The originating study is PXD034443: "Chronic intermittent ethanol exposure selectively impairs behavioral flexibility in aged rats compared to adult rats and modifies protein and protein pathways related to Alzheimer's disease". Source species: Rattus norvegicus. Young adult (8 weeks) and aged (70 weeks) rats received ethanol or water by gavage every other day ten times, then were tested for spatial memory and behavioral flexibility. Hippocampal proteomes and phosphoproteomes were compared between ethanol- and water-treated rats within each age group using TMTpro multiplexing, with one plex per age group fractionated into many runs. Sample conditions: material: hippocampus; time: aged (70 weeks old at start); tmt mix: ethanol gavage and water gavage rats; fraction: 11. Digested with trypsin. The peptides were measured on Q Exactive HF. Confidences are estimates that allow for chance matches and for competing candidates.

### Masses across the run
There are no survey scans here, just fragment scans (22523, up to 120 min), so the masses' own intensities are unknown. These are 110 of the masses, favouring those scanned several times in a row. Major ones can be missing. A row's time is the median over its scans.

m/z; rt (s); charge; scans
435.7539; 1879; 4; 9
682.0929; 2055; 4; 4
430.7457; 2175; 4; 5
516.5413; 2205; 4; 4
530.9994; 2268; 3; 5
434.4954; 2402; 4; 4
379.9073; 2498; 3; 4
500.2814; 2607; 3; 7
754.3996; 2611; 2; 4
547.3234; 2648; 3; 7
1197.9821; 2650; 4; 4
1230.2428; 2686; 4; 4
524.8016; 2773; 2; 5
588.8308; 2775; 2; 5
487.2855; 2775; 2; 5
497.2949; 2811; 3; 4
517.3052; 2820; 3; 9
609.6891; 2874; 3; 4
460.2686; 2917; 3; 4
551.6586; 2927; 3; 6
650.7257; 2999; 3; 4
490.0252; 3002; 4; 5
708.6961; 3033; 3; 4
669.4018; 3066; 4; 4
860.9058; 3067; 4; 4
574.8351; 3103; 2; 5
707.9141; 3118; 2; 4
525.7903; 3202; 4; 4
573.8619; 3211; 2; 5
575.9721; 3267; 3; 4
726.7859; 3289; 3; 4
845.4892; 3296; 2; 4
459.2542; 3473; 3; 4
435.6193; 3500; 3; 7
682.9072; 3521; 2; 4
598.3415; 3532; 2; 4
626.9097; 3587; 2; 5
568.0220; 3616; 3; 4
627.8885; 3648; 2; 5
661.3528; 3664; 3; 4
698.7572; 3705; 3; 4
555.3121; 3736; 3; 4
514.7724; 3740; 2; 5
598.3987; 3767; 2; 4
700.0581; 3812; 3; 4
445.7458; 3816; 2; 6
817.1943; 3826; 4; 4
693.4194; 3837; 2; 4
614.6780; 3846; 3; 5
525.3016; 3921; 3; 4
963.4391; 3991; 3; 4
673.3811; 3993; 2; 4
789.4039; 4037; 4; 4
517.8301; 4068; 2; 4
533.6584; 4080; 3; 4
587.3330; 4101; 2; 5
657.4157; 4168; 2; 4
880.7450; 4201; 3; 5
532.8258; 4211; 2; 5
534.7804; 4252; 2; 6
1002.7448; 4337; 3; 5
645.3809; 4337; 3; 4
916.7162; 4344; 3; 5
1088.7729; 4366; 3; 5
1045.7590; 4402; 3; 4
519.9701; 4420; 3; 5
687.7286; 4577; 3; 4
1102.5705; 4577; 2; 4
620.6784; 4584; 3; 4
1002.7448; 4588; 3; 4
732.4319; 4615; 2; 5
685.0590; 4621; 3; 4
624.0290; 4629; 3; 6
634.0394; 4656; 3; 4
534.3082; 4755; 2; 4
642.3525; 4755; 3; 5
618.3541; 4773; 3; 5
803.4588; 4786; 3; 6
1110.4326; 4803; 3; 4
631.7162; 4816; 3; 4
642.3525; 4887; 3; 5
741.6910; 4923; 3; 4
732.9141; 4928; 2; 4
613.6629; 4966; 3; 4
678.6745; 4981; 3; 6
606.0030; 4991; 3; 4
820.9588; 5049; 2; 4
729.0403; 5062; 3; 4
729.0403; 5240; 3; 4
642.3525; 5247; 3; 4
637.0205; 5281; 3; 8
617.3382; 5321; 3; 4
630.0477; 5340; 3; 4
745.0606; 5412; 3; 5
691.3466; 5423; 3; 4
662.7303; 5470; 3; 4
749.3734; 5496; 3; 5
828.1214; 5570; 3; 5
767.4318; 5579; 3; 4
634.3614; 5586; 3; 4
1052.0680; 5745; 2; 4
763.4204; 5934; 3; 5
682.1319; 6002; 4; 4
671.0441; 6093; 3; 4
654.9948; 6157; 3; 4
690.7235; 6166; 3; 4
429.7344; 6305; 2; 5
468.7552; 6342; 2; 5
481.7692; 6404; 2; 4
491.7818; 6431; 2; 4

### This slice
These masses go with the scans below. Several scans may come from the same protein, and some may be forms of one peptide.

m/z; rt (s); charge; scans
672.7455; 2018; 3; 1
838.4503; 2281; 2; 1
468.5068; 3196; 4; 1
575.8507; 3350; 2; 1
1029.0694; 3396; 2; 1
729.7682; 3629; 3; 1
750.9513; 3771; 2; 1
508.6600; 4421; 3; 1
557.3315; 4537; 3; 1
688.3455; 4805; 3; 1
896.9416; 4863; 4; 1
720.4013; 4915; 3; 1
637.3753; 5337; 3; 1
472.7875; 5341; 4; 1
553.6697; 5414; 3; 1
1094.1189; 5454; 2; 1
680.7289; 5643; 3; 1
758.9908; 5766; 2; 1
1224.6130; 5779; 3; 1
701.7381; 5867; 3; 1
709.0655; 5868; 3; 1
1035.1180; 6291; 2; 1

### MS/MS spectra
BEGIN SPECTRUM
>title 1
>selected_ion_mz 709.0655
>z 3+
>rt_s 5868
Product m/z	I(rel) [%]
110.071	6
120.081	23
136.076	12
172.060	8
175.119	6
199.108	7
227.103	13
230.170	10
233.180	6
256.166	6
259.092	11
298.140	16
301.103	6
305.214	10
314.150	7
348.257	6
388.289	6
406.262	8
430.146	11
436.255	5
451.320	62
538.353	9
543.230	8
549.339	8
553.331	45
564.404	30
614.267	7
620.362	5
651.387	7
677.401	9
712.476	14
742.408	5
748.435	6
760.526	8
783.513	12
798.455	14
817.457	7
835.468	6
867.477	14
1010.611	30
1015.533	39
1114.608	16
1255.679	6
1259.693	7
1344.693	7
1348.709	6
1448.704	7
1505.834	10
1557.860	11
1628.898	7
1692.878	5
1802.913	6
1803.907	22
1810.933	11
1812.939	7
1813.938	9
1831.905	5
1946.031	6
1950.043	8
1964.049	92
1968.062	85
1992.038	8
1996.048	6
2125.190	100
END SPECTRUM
Best candidate: not identified

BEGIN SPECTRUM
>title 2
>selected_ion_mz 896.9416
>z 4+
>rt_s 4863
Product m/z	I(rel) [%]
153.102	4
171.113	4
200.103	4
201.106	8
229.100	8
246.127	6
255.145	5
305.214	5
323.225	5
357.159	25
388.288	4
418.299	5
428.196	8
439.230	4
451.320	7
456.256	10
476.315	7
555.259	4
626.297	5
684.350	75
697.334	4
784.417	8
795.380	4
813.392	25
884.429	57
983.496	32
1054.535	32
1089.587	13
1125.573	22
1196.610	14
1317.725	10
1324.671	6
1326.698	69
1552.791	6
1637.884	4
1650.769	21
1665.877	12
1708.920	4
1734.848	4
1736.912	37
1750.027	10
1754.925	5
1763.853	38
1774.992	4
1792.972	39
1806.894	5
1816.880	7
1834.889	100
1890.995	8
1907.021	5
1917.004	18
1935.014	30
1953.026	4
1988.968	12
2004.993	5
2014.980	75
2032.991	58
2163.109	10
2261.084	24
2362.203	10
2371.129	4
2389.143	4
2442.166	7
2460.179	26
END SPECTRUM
Best candidate: (+304.21)-LGAEEERPGT(+79.97)PELAPTPMQAAAVAEPMPSPR
Chance of being right: 0.95
Matched peaks: [(456.256, "y4"), (684.350, "y6"), (813.392, "y7"), (884.429, "y8"), (983.496, "y9"), (1054.535, "y10"), (1125.573, "y11"), (1196.610, "y12"), (1324.671, "y13"), (418.299, "b1"), (1089.587, "b7"), (1650.769, "b12"), (1763.853, "b13"), (1834.889, "b14"), (2032.991, "b16"), (2261.084, "b18"), (2389.143, "b19"), (2460.179, "b20"), (255.145, "y2-NH3"), (439.230, "y4-NH3"), (795.380, "y7-H2O"), (1326.698, "b10-H3PO4"), (1665.877, "b13-H3PO4"), (1736.912, "b14-H3PO4"), (1816.880, "b14-H2O"), (2014.980, "b16-H2O"), (2163.109, "b18-H3PO4"), (2371.129, "b19-H2O"), (2362.203, "b20-H3PO4"), (2442.166, "b20-H2O"), (1806.894, "a14"), (2004.993, "a16"), (171.113, "AV internal"), (200.103, "QA internal"), (201.106, "PM-CO internal"), (229.100, "PM internal"), (357.159, "PMQ internal"), (428.196, "PMQA internal"), (555.259, "PTPMQ internal"), (626.297, "PTPMQA internal"), (305.214, "tag ion")]

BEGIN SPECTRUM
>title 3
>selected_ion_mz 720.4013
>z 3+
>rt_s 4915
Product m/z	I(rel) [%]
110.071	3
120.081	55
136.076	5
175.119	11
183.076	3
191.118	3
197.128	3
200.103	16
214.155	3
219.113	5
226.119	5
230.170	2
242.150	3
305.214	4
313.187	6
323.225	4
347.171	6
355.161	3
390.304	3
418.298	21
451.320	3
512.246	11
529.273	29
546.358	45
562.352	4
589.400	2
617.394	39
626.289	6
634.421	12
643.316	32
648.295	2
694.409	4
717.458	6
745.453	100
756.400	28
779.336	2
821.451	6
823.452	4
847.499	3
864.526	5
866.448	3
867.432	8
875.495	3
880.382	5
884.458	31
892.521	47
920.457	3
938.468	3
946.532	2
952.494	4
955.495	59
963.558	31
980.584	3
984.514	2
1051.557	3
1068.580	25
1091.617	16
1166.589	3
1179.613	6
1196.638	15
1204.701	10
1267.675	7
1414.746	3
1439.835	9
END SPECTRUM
Best candidate: (+304.21)-IQAQFAQLAQLNPQER
Chance of being right: 0.99
Matched peaks: [(175.119, "y1"), (529.273, "y4"), (643.316, "y5"), (756.400, "y6"), (884.458, "y7"), (955.495, "y8"), (1068.580, "y9"), (1196.638, "y10"), (1267.675, "y11"), (1414.746, "y12"), (418.298, "b1"), (546.358, "b2"), (617.394, "b3"), (745.453, "b4"), (892.521, "b5"), (963.558, "b6"), (1091.617, "b7"), (1204.701, "b8"), (512.246, "y4-NH3"), (626.289, "y5-NH3"), (866.448, "y7-H2O"), (867.432, "y7-NH3"), (938.468, "y8-NH3"), (1051.557, "y9-NH3"), (1179.613, "y10-NH3"), (875.495, "b5-NH3"), (946.532, "b6-NH3"), (390.304, "a1"), (589.400, "a3"), (717.458, "a4"), (864.526, "a5"), (191.118, "FA-CO internal"), (200.103, "QA internal"), (214.155, "QL-CO internal"), (219.113, "FA internal"), (226.119, "PQ internal"), (242.150, "QL internal"), (313.187, "AQL internal"), (347.171, "AQF internal"), (355.161, "PQE internal"), (120.081, "immonium F"), (305.214, "tag ion")]
Likely also present: (+304.21)-IEFEEVDITMSEEQR, 3+, precursor 720.35. Ions: y5 648.295, b3 694.409, y6 779.336, b4 823.452, y7 880.382, b5 952.494, b7 1166.589

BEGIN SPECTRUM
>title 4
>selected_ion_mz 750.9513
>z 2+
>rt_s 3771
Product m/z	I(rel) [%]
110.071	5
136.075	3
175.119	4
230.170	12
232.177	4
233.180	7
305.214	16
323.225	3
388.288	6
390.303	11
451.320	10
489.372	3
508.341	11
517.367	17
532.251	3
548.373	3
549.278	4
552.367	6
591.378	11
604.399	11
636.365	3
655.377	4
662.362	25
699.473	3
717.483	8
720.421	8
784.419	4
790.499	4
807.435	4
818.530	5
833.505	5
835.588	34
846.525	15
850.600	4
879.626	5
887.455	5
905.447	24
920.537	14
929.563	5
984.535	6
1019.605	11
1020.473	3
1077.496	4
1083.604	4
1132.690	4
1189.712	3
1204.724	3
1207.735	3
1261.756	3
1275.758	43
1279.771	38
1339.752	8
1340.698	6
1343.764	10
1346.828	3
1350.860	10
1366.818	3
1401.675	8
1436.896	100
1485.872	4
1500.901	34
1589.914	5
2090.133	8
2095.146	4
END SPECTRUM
Best candidate: (+304.21)-LVSLEM(+15.99)GK(+304.21)
Chance of being right: 0.99
Matched peaks: [(451.320, "y1"), (508.341, "y2"), (655.377, "y3"), (784.419, "y4"), (984.535, "y6"), (1083.604, "y7"), (517.367, "b2"), (604.399, "b3"), (717.483, "b4"), (846.525, "b5"), (591.378, "y3-CH4SO"), (720.421, "y4-CH4SO"), (833.505, "y5-CH4SO"), (920.537, "y6-CH4SO"), (1019.605, "y7-CH4SO"), (699.473, "b4-H2O"), (929.563, "b6-CH4SO"), (390.303, "a1"), (489.372, "a2"), (818.530, "a5"), (1500.901, "parent"), (305.214, "tag ion")]

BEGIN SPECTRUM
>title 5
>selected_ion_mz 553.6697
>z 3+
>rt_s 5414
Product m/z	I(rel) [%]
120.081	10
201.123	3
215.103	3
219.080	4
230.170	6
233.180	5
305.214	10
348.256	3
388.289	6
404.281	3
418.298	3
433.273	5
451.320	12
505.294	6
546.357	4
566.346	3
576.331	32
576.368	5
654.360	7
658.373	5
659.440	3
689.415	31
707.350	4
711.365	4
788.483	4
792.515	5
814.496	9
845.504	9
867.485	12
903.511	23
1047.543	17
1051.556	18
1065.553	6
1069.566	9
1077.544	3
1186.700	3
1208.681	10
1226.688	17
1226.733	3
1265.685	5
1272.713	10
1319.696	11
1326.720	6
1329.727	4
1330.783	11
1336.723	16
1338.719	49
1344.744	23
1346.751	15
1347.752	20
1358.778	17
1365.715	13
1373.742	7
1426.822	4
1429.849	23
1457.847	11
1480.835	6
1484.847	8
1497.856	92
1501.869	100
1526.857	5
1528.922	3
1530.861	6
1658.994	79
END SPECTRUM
Best candidate: (+304.21)-QLLADLIDK(+304.21) with a sodium ion in place of a proton (+21.982 Da) (unlocalised)
Chance of being right: 0.40
Close rivals: anything else, probability 0.60
Matched peaks: [(451.320, "y1"), (566.346, "y2"), (792.515, "y4"), (1226.733, "y8"), (433.273, "b1"), (546.357, "b2"), (659.440, "b3"), (867.485, "b5"), (1208.681, "b8"), (1658.994, "parent"), (305.214, "tag ion")]

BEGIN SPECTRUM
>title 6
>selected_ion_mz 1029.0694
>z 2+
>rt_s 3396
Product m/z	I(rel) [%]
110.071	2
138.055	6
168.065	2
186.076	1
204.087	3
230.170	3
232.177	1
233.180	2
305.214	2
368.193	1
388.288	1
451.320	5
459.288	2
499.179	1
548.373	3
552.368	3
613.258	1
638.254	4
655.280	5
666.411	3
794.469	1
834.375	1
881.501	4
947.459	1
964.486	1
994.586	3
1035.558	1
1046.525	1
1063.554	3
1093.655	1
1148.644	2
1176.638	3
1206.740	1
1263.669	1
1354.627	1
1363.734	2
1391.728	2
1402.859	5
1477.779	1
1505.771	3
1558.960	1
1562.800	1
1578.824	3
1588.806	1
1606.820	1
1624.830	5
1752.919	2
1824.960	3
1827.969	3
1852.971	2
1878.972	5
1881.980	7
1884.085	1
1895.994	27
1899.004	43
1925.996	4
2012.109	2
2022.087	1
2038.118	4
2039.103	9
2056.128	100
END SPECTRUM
Best candidate: (+42.01)-MMGHRPVLVLSQNTK(+304.21)
Chance of being right: 0.99
Matched peaks: [(451.320, "y1"), (552.368, "y2"), (666.411, "y3"), (794.469, "y4"), (881.501, "y5"), (994.586, "y6"), (1093.655, "y7"), (1206.740, "y8"), (1402.859, "y10"), (1558.960, "y11"), (1884.085, "y14"), (499.179, "b4"), (655.280, "b5"), (964.486, "b8"), (1063.554, "b9"), (1176.638, "b10"), (1263.669, "b11"), (1391.728, "b12"), (1505.771, "b13"), (1606.820, "b14"), (638.254, "b5-NH3"), (834.375, "b7-NH3"), (947.459, "b8-NH3"), (1046.525, "b9-NH3"), (1588.806, "b14-H2O"), (1035.558, "a9"), (1148.644, "a10"), (1363.734, "a12"), (1477.779, "a13"), (1578.824, "a14"), (110.071, "immonium H"), (305.214, "tag ion")]

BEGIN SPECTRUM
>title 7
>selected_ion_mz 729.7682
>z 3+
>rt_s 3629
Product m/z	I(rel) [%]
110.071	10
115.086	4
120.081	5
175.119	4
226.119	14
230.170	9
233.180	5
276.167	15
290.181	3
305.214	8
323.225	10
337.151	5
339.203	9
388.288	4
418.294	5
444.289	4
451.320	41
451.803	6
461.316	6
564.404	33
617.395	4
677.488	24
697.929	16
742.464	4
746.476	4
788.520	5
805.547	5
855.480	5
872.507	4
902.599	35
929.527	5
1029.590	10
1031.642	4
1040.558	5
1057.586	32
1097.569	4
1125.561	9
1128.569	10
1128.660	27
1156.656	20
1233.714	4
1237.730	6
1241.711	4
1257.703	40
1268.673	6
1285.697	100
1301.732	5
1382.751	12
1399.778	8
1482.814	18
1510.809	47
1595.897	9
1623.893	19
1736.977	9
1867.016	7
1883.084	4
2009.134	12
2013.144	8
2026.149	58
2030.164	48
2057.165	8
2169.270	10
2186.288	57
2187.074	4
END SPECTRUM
Best candidate: (+304.21)-RPWQGQVEPQLLK(+304.21)
Chance of being right: 0.99
Matched peaks: [(451.320, "y1"), (564.404, "y2"), (677.488, "y3"), (805.547, "y4"), (902.599, "y5"), (451.803, "y5^2"), (1031.642, "y6"), (461.316, "b1"), (872.507, "b4"), (929.527, "b5"), (1057.586, "b6"), (1156.656, "b7"), (1285.697, "b8"), (1382.751, "b9"), (1510.809, "b10"), (1623.893, "b11"), (1736.977, "b12"), (788.520, "y4-NH3"), (855.480, "b4-NH3"), (1040.558, "b6-NH3"), (1268.673, "b8-NH3"), (1029.590, "a6"), (1128.660, "a7"), (1257.703, "a8"), (1482.814, "a10"), (1595.897, "a11"), (226.119, "PQ internal"), (339.203, "PQL internal"), (305.214, "tag ion")]

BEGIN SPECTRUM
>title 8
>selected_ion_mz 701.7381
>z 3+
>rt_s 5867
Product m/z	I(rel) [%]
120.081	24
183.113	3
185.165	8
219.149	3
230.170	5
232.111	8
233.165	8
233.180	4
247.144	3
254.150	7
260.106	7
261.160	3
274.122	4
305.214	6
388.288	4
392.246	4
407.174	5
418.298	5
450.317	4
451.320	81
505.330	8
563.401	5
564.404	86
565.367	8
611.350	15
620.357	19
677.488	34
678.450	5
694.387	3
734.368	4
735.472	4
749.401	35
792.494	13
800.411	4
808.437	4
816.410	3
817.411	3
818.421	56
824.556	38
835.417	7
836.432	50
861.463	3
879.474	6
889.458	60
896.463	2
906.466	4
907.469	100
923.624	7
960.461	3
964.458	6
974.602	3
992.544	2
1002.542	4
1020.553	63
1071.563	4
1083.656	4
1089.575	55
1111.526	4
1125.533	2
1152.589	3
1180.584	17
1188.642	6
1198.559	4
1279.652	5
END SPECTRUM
Best candidate: (+304.21)-SLDESALC(+57.02)VFILK(+304.21)
Chance of being right: 0.99
Matched peaks: [(451.320, "y1"), (564.404, "y2"), (677.488, "y3"), (824.556, "y4"), (923.624, "y5"), (1083.656, "y6"), (392.246, "b1"), (505.330, "b2"), (620.357, "b3"), (749.401, "b4"), (836.432, "b5"), (907.469, "b6"), (1020.553, "b7"), (1180.584, "b8"), (1279.652, "b9"), (818.421, "b5-H2O"), (889.458, "b6-H2O"), (1002.542, "b7-H2O"), (808.437, "a5"), (879.474, "a6"), (1152.589, "a8"), (219.149, "VF-CO internal"), (232.111, "C(+57.02)V-CO internal"), (233.165, "FI-CO internal"), (247.144, "VF internal"), (260.106, "C(+57.02)V internal"), (261.160, "FI internal"), (274.122, "LC(+57.02) internal"), (407.174, "C(+57.02)VF internal"), (120.081, "immonium F"), (305.214, "tag ion")]
Likely also present: (+304.21)-LFIGGLSFETTEESLR, 3+, precursor 701.71. Ions: b2 565.367, b3 678.450, y6 734.368, b4 735.472, b5 792.494, y7 835.417, y8 964.458, y9 1111.526, y10 1198.559

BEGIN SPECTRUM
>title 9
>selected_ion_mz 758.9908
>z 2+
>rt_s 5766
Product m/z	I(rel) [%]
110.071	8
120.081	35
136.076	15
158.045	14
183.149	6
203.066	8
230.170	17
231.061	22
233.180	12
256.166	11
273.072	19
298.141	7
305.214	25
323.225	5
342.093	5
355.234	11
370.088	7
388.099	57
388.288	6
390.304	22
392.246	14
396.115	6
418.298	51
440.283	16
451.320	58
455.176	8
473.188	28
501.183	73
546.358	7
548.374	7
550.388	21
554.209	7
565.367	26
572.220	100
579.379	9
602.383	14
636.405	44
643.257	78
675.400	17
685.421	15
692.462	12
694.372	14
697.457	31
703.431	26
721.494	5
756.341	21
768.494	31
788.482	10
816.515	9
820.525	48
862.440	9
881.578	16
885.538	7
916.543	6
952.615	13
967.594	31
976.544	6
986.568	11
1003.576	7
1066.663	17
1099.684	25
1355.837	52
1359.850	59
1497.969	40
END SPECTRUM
Best candidate: (+304.21)-IFALAFVK(+304.21)
Chance of being right: 0.99
Matched peaks: [(451.320, "y1"), (550.388, "y2"), (697.457, "y3"), (768.494, "y4"), (881.578, "y5"), (952.615, "y6"), (1099.684, "y7"), (418.298, "b1"), (565.367, "b2"), (636.405, "b3"), (820.525, "b5"), (967.594, "b6"), (1066.663, "b7"), (390.304, "a1"), (256.166, "ALA internal"), (120.081, "immonium F"), (305.214, "tag ion")]

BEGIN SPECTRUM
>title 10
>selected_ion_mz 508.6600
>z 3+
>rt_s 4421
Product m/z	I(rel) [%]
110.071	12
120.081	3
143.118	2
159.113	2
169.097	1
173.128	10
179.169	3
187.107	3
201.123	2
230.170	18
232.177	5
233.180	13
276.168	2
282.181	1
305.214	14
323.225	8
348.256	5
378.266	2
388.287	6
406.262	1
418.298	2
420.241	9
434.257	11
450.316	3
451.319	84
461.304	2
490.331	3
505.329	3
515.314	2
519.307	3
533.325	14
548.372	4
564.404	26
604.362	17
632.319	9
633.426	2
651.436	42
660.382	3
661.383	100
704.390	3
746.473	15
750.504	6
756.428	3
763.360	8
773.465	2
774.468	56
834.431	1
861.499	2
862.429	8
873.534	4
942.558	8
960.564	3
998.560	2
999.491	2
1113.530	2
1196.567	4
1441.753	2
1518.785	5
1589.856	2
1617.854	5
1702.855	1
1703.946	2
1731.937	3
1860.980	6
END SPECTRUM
Best candidate: (+304.21)-EVAGLVSLK(+304.21)
Chance of being right: 0.99
Matched peaks: [(451.319, "y1"), (564.404, "y2"), (651.436, "y3"), (750.504, "y4"), (434.257, "b1"), (533.325, "b2"), (604.362, "b3"), (661.383, "b4"), (774.468, "b5"), (873.534, "b6"), (960.564, "b7"), (633.426, "y3-H2O"), (515.314, "b2-H2O"), (942.558, "b7-H2O"), (406.262, "a1"), (505.329, "a2"), (746.473, "a5"), (159.113, "VS-CO internal"), (169.097, "VS-H2O internal"), (173.128, "SL-CO internal"), (187.107, "VS internal"), (201.123, "SL internal"), (305.214, "tag ion")]

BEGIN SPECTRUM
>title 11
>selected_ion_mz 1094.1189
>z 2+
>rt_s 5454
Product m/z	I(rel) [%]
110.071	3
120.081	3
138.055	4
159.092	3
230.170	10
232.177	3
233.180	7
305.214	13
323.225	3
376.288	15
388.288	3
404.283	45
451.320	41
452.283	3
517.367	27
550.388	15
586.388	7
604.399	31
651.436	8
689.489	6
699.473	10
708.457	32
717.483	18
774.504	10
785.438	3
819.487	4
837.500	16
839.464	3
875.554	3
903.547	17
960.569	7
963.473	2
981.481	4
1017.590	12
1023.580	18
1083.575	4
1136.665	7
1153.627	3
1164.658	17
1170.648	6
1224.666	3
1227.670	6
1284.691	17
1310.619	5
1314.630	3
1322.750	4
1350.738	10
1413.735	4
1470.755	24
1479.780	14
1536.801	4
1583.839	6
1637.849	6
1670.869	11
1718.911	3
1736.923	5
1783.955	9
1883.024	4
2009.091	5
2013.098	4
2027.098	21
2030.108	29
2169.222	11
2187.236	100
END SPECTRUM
Best candidate: (+304.21)-VLSIGEGGFWEGTVK(+304.21)
Chance of being right: 0.99
Matched peaks: [(451.320, "y1"), (550.388, "y2"), (651.436, "y3"), (708.457, "y4"), (837.500, "y5"), (1023.580, "y6"), (1170.648, "y7"), (1227.670, "y8"), (1284.691, "y9"), (1413.735, "y10"), (1470.755, "y11"), (1583.839, "y12"), (1670.869, "y13"), (1783.955, "y14"), (404.283, "b1"), (517.367, "b2"), (604.399, "b3"), (717.483, "b4"), (774.504, "b5"), (903.547, "b6"), (960.569, "b7"), (1017.590, "b8"), (1164.658, "b9"), (1350.738, "b10"), (1479.780, "b11"), (1536.801, "b12"), (1637.849, "b13"), (1736.923, "b14"), (819.487, "y5-H2O"), (1153.627, "y7-NH3"), (586.388, "b3-H2O"), (699.473, "b4-H2O"), (1718.911, "b14-H2O"), (376.288, "a1"), (689.489, "a4"), (875.554, "a6"), (1136.665, "a9"), (1322.750, "a10"), (2187.236, "parent"), (120.081, "immonium F"), (159.092, "immonium W"), (305.214, "tag ion")]

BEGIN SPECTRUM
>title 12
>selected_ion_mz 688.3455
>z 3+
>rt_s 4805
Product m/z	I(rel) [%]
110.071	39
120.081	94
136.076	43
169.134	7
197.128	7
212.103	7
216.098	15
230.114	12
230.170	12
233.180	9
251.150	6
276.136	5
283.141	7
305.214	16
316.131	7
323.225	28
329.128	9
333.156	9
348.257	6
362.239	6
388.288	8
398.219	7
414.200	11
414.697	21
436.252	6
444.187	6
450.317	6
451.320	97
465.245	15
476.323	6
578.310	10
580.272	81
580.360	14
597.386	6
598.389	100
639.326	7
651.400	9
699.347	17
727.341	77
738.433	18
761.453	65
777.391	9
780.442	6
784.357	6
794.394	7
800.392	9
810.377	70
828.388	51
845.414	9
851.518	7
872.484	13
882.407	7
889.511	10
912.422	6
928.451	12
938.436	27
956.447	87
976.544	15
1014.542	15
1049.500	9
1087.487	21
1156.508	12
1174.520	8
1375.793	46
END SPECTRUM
Best candidate: (+304.21)-C(+57.02)DFTQMSQYFK(+304.21)
Chance of being right: 0.99
Matched peaks: [(451.320, "y1"), (598.389, "y2"), (761.453, "y3"), (889.511, "y4"), (976.544, "y5"), (465.245, "b1"), (580.272, "b2"), (727.341, "b3"), (828.388, "b4"), (956.447, "b5"), (1087.487, "b6"), (1174.520, "b7"), (872.484, "y4-NH3"), (810.377, "b4-H2O"), (938.436, "b5-H2O"), (1156.508, "b7-H2O"), (699.347, "a3"), (800.392, "a4"), (928.451, "a5"), (212.103, "TQ-H2O internal"), (216.098, "SQ internal"), (230.114, "TQ internal"), (120.081, "immonium F"), (136.076, "immonium Y"), (305.214, "tag ion")]

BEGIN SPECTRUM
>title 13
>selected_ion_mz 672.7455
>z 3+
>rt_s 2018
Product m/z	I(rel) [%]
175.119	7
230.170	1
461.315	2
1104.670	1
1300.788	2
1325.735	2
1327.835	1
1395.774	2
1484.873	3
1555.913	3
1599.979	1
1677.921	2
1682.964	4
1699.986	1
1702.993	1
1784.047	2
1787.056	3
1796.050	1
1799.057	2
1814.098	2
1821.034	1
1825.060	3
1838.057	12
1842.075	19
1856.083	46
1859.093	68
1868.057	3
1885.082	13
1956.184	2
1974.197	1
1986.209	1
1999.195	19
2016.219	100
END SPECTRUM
Best candidate: (+304.21)-RAPSPVK(+304.21)PASLER
Chance of being right: 0.90
Matched peaks: [(175.119, "y1"), (1104.670, "y7"), (1300.788, "y9"), (1484.873, "y11"), (1555.913, "y12"), (461.315, "b1"), (1599.979, "b10"), (1327.835, "b7-NH3"), (2016.219, "parent")]

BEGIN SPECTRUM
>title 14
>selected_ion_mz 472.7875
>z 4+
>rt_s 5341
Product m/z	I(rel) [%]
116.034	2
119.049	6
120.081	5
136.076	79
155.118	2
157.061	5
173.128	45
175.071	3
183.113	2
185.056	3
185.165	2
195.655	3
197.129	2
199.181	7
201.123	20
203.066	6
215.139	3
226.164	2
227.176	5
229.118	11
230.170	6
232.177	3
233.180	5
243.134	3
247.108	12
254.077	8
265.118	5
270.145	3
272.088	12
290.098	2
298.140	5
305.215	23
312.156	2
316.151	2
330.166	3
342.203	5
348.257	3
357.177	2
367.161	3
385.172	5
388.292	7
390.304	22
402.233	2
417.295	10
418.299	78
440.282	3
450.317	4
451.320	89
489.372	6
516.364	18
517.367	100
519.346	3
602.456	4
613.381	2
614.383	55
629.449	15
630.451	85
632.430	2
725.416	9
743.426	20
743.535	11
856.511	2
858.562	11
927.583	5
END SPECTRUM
Best candidate: (+304.21)-IVLLDSSLEYK(+304.21)
Chance of being right: 0.99
Matched peaks: [(451.320, "y1"), (226.164, "y1^2"), (614.383, "y2"), (743.426, "y3"), (856.511, "y4"), (418.299, "b1"), (517.367, "b2"), (630.451, "b3"), (743.535, "b4"), (858.562, "b5"), (725.416, "y3-H2O"), (927.583, "b6-H2O"), (390.304, "a1"), (489.372, "a2"), (602.456, "a3"), (157.061, "SS-H2O internal"), (173.128, "SL-CO internal"), (175.071, "SS internal"), (183.113, "SL-H2O internal"), (185.056, "DS-H2O internal"), (199.181, "LL-CO internal"), (201.123, "SL internal"), (203.066, "DS internal"), (215.139, "LE-CO internal"), (227.176, "LL internal"), (229.118, "LD internal"), (243.134, "LE internal"), (272.088, "DSS-H2O internal"), (290.098, "DSS internal"), (298.140, "LDS-H2O internal"), (312.156, "SLE-H2O internal"), (316.151, "LDS internal"), (330.166, "SLE internal"), (342.203, "LLD internal"), (136.076, "immonium Y"), (305.215, "tag ion")]

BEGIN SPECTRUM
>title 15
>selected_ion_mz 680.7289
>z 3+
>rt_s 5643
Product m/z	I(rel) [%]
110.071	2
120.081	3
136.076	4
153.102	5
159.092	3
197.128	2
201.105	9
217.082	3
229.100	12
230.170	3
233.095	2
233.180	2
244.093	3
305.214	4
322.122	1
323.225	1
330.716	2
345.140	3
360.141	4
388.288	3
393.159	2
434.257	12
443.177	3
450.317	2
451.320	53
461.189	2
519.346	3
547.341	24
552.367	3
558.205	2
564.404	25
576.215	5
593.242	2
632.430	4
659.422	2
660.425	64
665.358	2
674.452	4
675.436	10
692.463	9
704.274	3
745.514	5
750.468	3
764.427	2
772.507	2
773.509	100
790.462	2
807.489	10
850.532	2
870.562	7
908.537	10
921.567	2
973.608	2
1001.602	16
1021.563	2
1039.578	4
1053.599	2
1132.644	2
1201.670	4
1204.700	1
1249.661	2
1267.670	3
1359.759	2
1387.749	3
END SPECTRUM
Best candidate: (+304.21)-EILLPMMTDQLK(+304.21)
Chance of being right: 0.99
Matched peaks: [(451.320, "y1"), (564.404, "y2"), (692.463, "y3"), (807.489, "y4"), (908.537, "y5"), (1039.578, "y6"), (1267.670, "y8"), (434.257, "b1"), (547.341, "b2"), (660.425, "b3"), (773.509, "b4"), (870.562, "b5"), (1001.602, "b6"), (1132.644, "b7"), (674.452, "y3-H2O"), (675.436, "y3-NH3"), (790.462, "y4-NH3"), (1021.563, "y6-H2O"), (1249.661, "y8-H2O"), (519.346, "a2"), (632.430, "a3"), (745.514, "a4"), (973.608, "a6"), (201.105, "PM-CO internal"), (217.082, "TD internal"), (229.100, "PM internal"), (233.095, "MT internal"), (244.093, "DQ internal"), (345.140, "TDQ internal"), (360.141, "PMM internal"), (461.189, "PMMT internal"), (576.215, "PMMTD internal"), (704.274, "PMMTDQ internal"), (305.214, "tag ion")]

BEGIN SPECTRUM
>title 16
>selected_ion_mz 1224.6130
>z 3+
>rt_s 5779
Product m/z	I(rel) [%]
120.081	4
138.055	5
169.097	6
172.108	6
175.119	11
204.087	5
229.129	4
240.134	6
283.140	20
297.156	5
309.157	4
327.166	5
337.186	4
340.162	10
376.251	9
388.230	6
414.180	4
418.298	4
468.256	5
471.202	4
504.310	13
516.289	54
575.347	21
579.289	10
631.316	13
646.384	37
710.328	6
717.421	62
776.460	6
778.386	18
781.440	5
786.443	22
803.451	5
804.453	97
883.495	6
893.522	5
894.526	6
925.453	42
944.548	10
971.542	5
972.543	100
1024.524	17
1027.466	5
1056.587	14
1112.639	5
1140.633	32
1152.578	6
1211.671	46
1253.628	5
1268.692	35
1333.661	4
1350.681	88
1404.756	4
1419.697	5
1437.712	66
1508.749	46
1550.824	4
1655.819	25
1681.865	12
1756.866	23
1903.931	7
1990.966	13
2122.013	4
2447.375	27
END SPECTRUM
Best candidate: (+304.21)-AQAAASPAPAAGPGQMSFTFASPTQVFFDGANVR
Chance of being right: 0.99
Matched peaks: [(175.119, "y1"), (388.230, "y3"), (516.289, "y5"), (631.316, "y6"), (778.386, "y7"), (925.453, "y8"), (1024.524, "y9"), (1152.578, "y10"), (1253.628, "y11"), (1350.681, "y12"), (1437.712, "y13"), (1508.749, "y14"), (1655.819, "y15"), (1756.866, "y16"), (1903.931, "y17"), (1990.966, "y18"), (2122.013, "y19"), (376.251, "b1"), (504.310, "b2"), (575.347, "b3"), (646.384, "b4"), (717.421, "b5"), (804.453, "b6"), (972.543, "b8"), (1140.633, "b10"), (1211.671, "b11"), (1268.692, "b12"), (1550.824, "b15"), (1681.865, "b16"), (1333.661, "y12-NH3"), (1419.697, "y13-H2O"), (786.443, "b6-H2O"), (883.495, "b7-H2O"), (1404.756, "b14-H2O"), (776.460, "a6"), (944.548, "a8"), (1112.639, "a10"), (169.097, "PA internal"), (240.134, "APA internal"), (283.140, "PGQ internal"), (297.156, "PAAG internal"), (309.157, "PTQ-H2O internal"), (327.166, "PTQ internal"), (337.186, "PAPA internal"), (340.162, "GPGQ internal"), (414.180, "PGQM internal"), (120.081, "immonium F")]

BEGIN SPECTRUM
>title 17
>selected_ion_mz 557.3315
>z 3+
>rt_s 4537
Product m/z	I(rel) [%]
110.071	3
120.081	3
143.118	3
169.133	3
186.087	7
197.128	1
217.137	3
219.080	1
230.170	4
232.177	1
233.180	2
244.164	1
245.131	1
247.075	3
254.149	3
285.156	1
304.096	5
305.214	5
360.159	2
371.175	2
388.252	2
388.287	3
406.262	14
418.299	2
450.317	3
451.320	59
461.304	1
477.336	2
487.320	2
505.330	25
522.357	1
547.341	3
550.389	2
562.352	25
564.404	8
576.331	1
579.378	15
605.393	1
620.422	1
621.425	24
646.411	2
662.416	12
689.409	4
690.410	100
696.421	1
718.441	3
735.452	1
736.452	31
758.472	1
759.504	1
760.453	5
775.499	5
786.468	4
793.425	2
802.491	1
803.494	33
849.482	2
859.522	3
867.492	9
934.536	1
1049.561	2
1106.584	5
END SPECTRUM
Best candidate: (+304.21)-TVGQLMDGLK(+304.21)
Chance of being right: 0.99
Matched peaks: [(451.320, "y1"), (564.404, "y2"), (621.425, "y3"), (736.452, "y4"), (867.492, "y5"), (406.262, "b1"), (505.330, "b2"), (562.352, "b3"), (690.410, "b4"), (803.494, "b5"), (934.536, "b6"), (1049.561, "b7"), (1106.584, "b8"), (718.441, "y4-H2O"), (849.482, "y5-H2O"), (487.320, "b2-H2O"), (786.468, "b5-NH3"), (477.336, "a2"), (662.416, "a4"), (775.499, "a5"), (186.087, "GQ internal"), (217.137, "LM-CO internal"), (219.080, "MD-CO internal"), (245.131, "LM internal"), (247.075, "MD internal"), (285.156, "VGQ internal"), (304.096, "MDG internal"), (360.159, "LMD internal"), (305.214, "tag ion")]

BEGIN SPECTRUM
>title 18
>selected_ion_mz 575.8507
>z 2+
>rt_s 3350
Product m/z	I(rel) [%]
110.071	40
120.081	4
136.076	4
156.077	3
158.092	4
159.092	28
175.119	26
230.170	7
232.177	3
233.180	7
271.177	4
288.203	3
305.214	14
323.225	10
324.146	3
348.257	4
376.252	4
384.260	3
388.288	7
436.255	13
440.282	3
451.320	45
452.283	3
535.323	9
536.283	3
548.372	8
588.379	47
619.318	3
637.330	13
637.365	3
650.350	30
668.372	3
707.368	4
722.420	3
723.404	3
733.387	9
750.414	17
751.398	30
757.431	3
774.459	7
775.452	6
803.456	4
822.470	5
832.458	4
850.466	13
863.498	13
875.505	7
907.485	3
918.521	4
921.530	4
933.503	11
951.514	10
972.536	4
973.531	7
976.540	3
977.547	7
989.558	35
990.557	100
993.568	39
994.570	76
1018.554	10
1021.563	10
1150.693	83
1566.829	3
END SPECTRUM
Best candidate: (+304.21)-AC(+57.02)TILLR
Chance of being right: 0.90
Matched peaks: [(175.119, "y1"), (288.203, "y2"), (775.452, "y6"), (376.252, "b1"), (536.283, "b2"), (637.330, "b3"), (750.414, "b4"), (863.498, "b5"), (158.092, "y1-NH3"), (271.177, "y2-NH3"), (384.260, "y3-NH3"), (619.318, "b3-H2O"), (348.257, "a1"), (722.420, "a4"), (1150.693, "parent"), (305.214, "tag ion")]

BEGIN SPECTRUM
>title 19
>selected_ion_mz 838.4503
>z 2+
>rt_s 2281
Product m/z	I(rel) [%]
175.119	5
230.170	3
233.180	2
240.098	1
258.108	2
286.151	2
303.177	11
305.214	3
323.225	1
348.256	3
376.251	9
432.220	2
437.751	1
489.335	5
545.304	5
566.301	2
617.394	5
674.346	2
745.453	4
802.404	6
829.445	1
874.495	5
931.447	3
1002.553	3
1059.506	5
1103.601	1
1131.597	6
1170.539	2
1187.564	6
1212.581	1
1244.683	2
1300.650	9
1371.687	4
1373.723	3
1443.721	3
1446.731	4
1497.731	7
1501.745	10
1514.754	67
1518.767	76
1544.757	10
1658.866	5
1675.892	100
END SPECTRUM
Best candidate: (+304.21)-ALQQEQEIEQR
Chance of being right: 0.99
Matched peaks: [(175.119, "y1"), (303.177, "y2"), (432.220, "y3"), (545.304, "y4"), (674.346, "y5"), (802.404, "y6"), (931.447, "y7"), (1059.506, "y8"), (1187.564, "y9"), (1300.650, "y10"), (376.251, "b1"), (489.335, "b2"), (617.394, "b3"), (745.453, "b4"), (874.495, "b5"), (1002.553, "b6"), (1131.597, "b7"), (1244.683, "b8"), (1373.723, "b9"), (286.151, "y2-NH3"), (1170.539, "y9-NH3"), (348.256, "a1"), (1103.601, "a7"), (829.445, "parent-H2O^2"), (1675.892, "parent"), (305.214, "tag ion")]

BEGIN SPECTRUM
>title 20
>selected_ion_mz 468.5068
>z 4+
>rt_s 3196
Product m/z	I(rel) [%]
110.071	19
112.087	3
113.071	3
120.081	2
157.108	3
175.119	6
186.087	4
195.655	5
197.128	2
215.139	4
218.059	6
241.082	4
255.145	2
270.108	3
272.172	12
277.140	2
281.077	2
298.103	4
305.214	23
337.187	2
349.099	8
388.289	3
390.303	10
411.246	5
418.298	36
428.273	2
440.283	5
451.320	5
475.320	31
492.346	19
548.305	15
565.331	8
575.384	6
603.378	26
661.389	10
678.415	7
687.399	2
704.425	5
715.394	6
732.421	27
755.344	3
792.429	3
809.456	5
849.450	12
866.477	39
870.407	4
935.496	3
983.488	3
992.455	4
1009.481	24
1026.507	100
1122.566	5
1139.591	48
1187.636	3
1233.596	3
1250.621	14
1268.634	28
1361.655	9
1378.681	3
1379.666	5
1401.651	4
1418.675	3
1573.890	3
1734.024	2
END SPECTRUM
Best candidate: (+304.21)-LGQELC(+57.02)GMLHRPR
Chance of being right: 0.99
Matched peaks: [(175.119, "y1"), (272.172, "y2"), (428.273, "y3"), (565.331, "y4"), (678.415, "y5"), (809.456, "y6"), (866.477, "y7"), (1026.507, "y8"), (1139.591, "y9"), (1268.634, "y10"), (418.298, "b1"), (475.320, "b2"), (603.378, "b3"), (732.421, "b4"), (157.108, "y1-H2O"), (255.145, "y2-NH3"), (411.246, "y3-NH3"), (548.305, "y4-NH3"), (661.389, "y5-NH3"), (792.429, "y6-NH3"), (849.450, "y7-NH3"), (1009.481, "y8-NH3"), (1122.566, "y9-NH3"), (1250.621, "y10-H2O"), (1378.681, "y11-H2O"), (1379.666, "y11-NH3"), (715.394, "b4-NH3"), (390.303, "a1"), (575.384, "a3"), (704.425, "a4"), (186.087, "GQ internal"), (218.059, "C(+57.02)G internal"), (349.099, "C(+57.02)GM internal"), (110.071, "immonium H"), (112.087, "immonium R-NH3"), (305.214, "tag ion")]

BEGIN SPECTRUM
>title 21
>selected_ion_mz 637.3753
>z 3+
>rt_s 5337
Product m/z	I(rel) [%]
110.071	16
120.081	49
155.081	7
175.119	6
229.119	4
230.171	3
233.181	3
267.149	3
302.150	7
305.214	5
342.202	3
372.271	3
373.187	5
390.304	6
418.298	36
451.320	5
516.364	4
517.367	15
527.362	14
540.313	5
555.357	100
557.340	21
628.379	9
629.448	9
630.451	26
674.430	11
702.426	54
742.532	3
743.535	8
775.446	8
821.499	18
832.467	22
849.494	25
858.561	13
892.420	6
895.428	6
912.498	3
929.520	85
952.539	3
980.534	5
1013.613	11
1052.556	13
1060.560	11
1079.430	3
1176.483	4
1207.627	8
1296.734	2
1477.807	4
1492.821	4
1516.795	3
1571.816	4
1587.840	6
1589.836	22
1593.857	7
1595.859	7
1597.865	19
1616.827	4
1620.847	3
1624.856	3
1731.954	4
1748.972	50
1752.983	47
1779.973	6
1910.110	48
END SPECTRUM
Best candidate: (+304.21)-IVLLDSSLEYK(+304.21) and a sodium ion in place of a proton (+21.982 Da), position not fixed by the fragments
Chance of being right: 0.40
Close rivals: anything else, probability 0.60
Matched peaks: [(451.320, "y1"), (1052.556, "y6"), (1492.821, "y10"), (418.298, "b1"), (517.367, "b2"), (630.451, "b3"), (743.535, "b4"), (858.561, "b5"), (1296.734, "b9"), (390.304, "a1"), (1910.110, "parent"), (305.214, "tag ion")]

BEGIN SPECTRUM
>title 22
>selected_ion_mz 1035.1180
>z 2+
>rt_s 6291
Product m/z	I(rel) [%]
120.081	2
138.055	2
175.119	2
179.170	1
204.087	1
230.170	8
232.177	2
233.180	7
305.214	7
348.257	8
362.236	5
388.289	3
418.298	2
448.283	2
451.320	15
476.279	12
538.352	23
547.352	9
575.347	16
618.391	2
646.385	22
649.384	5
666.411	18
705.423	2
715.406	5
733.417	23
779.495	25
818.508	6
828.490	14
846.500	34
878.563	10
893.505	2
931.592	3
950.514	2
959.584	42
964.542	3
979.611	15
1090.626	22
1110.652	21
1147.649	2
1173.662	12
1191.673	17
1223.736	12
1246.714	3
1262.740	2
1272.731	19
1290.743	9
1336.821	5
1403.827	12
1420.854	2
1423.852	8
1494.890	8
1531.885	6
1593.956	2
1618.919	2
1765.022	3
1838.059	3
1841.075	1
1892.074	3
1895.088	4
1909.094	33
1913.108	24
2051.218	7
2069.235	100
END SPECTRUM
Best candidate: (+304.21)-GNVASLIMTVLQSK(+304.21)
Chance of being right: 0.99
Matched peaks: [(451.320, "y1"), (538.352, "y2"), (666.411, "y3"), (779.495, "y4"), (878.563, "y5"), (979.611, "y6"), (1110.652, "y7"), (1223.736, "y8"), (1336.821, "y9"), (1423.852, "y10"), (1494.890, "y11"), (1593.956, "y12"), (362.236, "b1"), (476.279, "b2"), (575.347, "b3"), (646.385, "b4"), (733.417, "b5"), (846.500, "b6"), (959.584, "b7"), (1090.626, "b8"), (1191.673, "b9"), (1290.743, "b10"), (1403.827, "b11"), (1531.885, "b12"), (1618.919, "b13"), (649.384, "y3-NH3"), (715.406, "b5-H2O"), (828.490, "b6-H2O"), (1173.662, "b9-H2O"), (1272.731, "b10-H2O"), (448.283, "a2"), (547.352, "a3"), (618.391, "a4"), (705.423, "a5"), (818.508, "a6"), (931.592, "a7"), (1262.740, "a10"), (2069.235, "parent"), (305.214, "tag ion")]

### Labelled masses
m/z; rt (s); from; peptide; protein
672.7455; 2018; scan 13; (+304.21)-RAPSPVK(+304.21)PASLER; Shank3
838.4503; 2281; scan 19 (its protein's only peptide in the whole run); (+304.21)-ALQQEQEIEQR; Gatad2b (rests on one peptide)
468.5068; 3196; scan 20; (+304.21)-LGQELC(+57.02)GMLHRPR; Flii
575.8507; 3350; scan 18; (+304.21)-AC(+57.02)TILLR; Cct3
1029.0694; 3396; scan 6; (+42.01)-MMGHRPVLVLSQNTK(+304.21); Cct3
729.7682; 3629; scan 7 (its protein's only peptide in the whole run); (+304.21)-RPWQGQVEPQLLK(+304.21); Galt (rests on one peptide)
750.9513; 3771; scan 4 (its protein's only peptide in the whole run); (+304.21)-LVSLEM(+15.99)GK(+304.21); Aldh7a1 (rests on one peptide)
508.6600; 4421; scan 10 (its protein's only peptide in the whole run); (+304.21)-EVAGLVSLK(+304.21); Mrpl11 (rests on one peptide)
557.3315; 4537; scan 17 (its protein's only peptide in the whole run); (+304.21)-TVGQLMDGLK(+304.21); Enpp2 (rests on one peptide)
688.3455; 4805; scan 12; (+304.21)-C(+57.02)DFTQMSQYFK(+304.21); Top1
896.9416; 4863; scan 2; (+304.21)-LGAEEERPGT(+79.97)PELAPTPMQAAAVAEPMPSPR; Shank3
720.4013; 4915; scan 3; (+304.21)-IQAQFAQLAQLNPQER; Stat5b
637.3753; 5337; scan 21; (+304.21)-IVLLDSSLEYK(+304.21) with a sodium ion in place of a proton (+21.982 Da) (unlocalised) (only a guess); Cct3, if the peptide is right
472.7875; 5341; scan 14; (+304.21)-IVLLDSSLEYK(+304.21); Cct3
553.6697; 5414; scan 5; (+304.21)-QLLADLIDK(+304.21) with a sodium ion in place of a proton (+21.982 Da) (unlocalised) (only a guess); Plxna4, if the peptide is right
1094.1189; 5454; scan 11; (+304.21)-VLSIGEGGFWEGTVK(+304.21); Shank3
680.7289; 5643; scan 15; (+304.21)-EILLPMMTDQLK(+304.21); Dock1
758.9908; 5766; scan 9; (+304.21)-IFALAFVK(+304.21); Dock1
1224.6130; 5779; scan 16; (+304.21)-AQAAASPAPAAGPGQMSFTFASPTQVFFDGANVR; Atp5f1d
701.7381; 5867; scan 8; (+304.21)-SLDESALC(+57.02)VFILK(+304.21); Plxna4
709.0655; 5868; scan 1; not assigned; -
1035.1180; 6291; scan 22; (+304.21)-GNVASLIMTVLQSK(+304.21); Plxna4

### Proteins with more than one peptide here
- Scans 2, 11 and 13: 3 peptides of SH3 and multiple ankyrin repeat domains protein 3 (Shank3, Q9JLU4). These scans cover residues 499-513, 1226-1256 and 1584-1596 of its 1740 residues.
- Scans 6, 14 and 18: 3 peptides of T-complex protein 1 subunit gamma (Cct3, Q6P502). These scans cover residues 1-15, 238-248 and 371-377 of its 545 residues. Scan 21 may belong here too.
- Scans 8 and 22: 2 peptides of Plexin-A4 (Plxna4, D3ZES7). These scans cover residues 348-360 and 1383-1396 of its 1893 residues. Scan 5 may belong here too.
- Scans 9 and 15: 2 peptides of Dedicator of cyto-kinesis 1 (Dock1, A0ABK0LYE1). These scans cover residues 549-556 and 878-889 of its 1885 residues.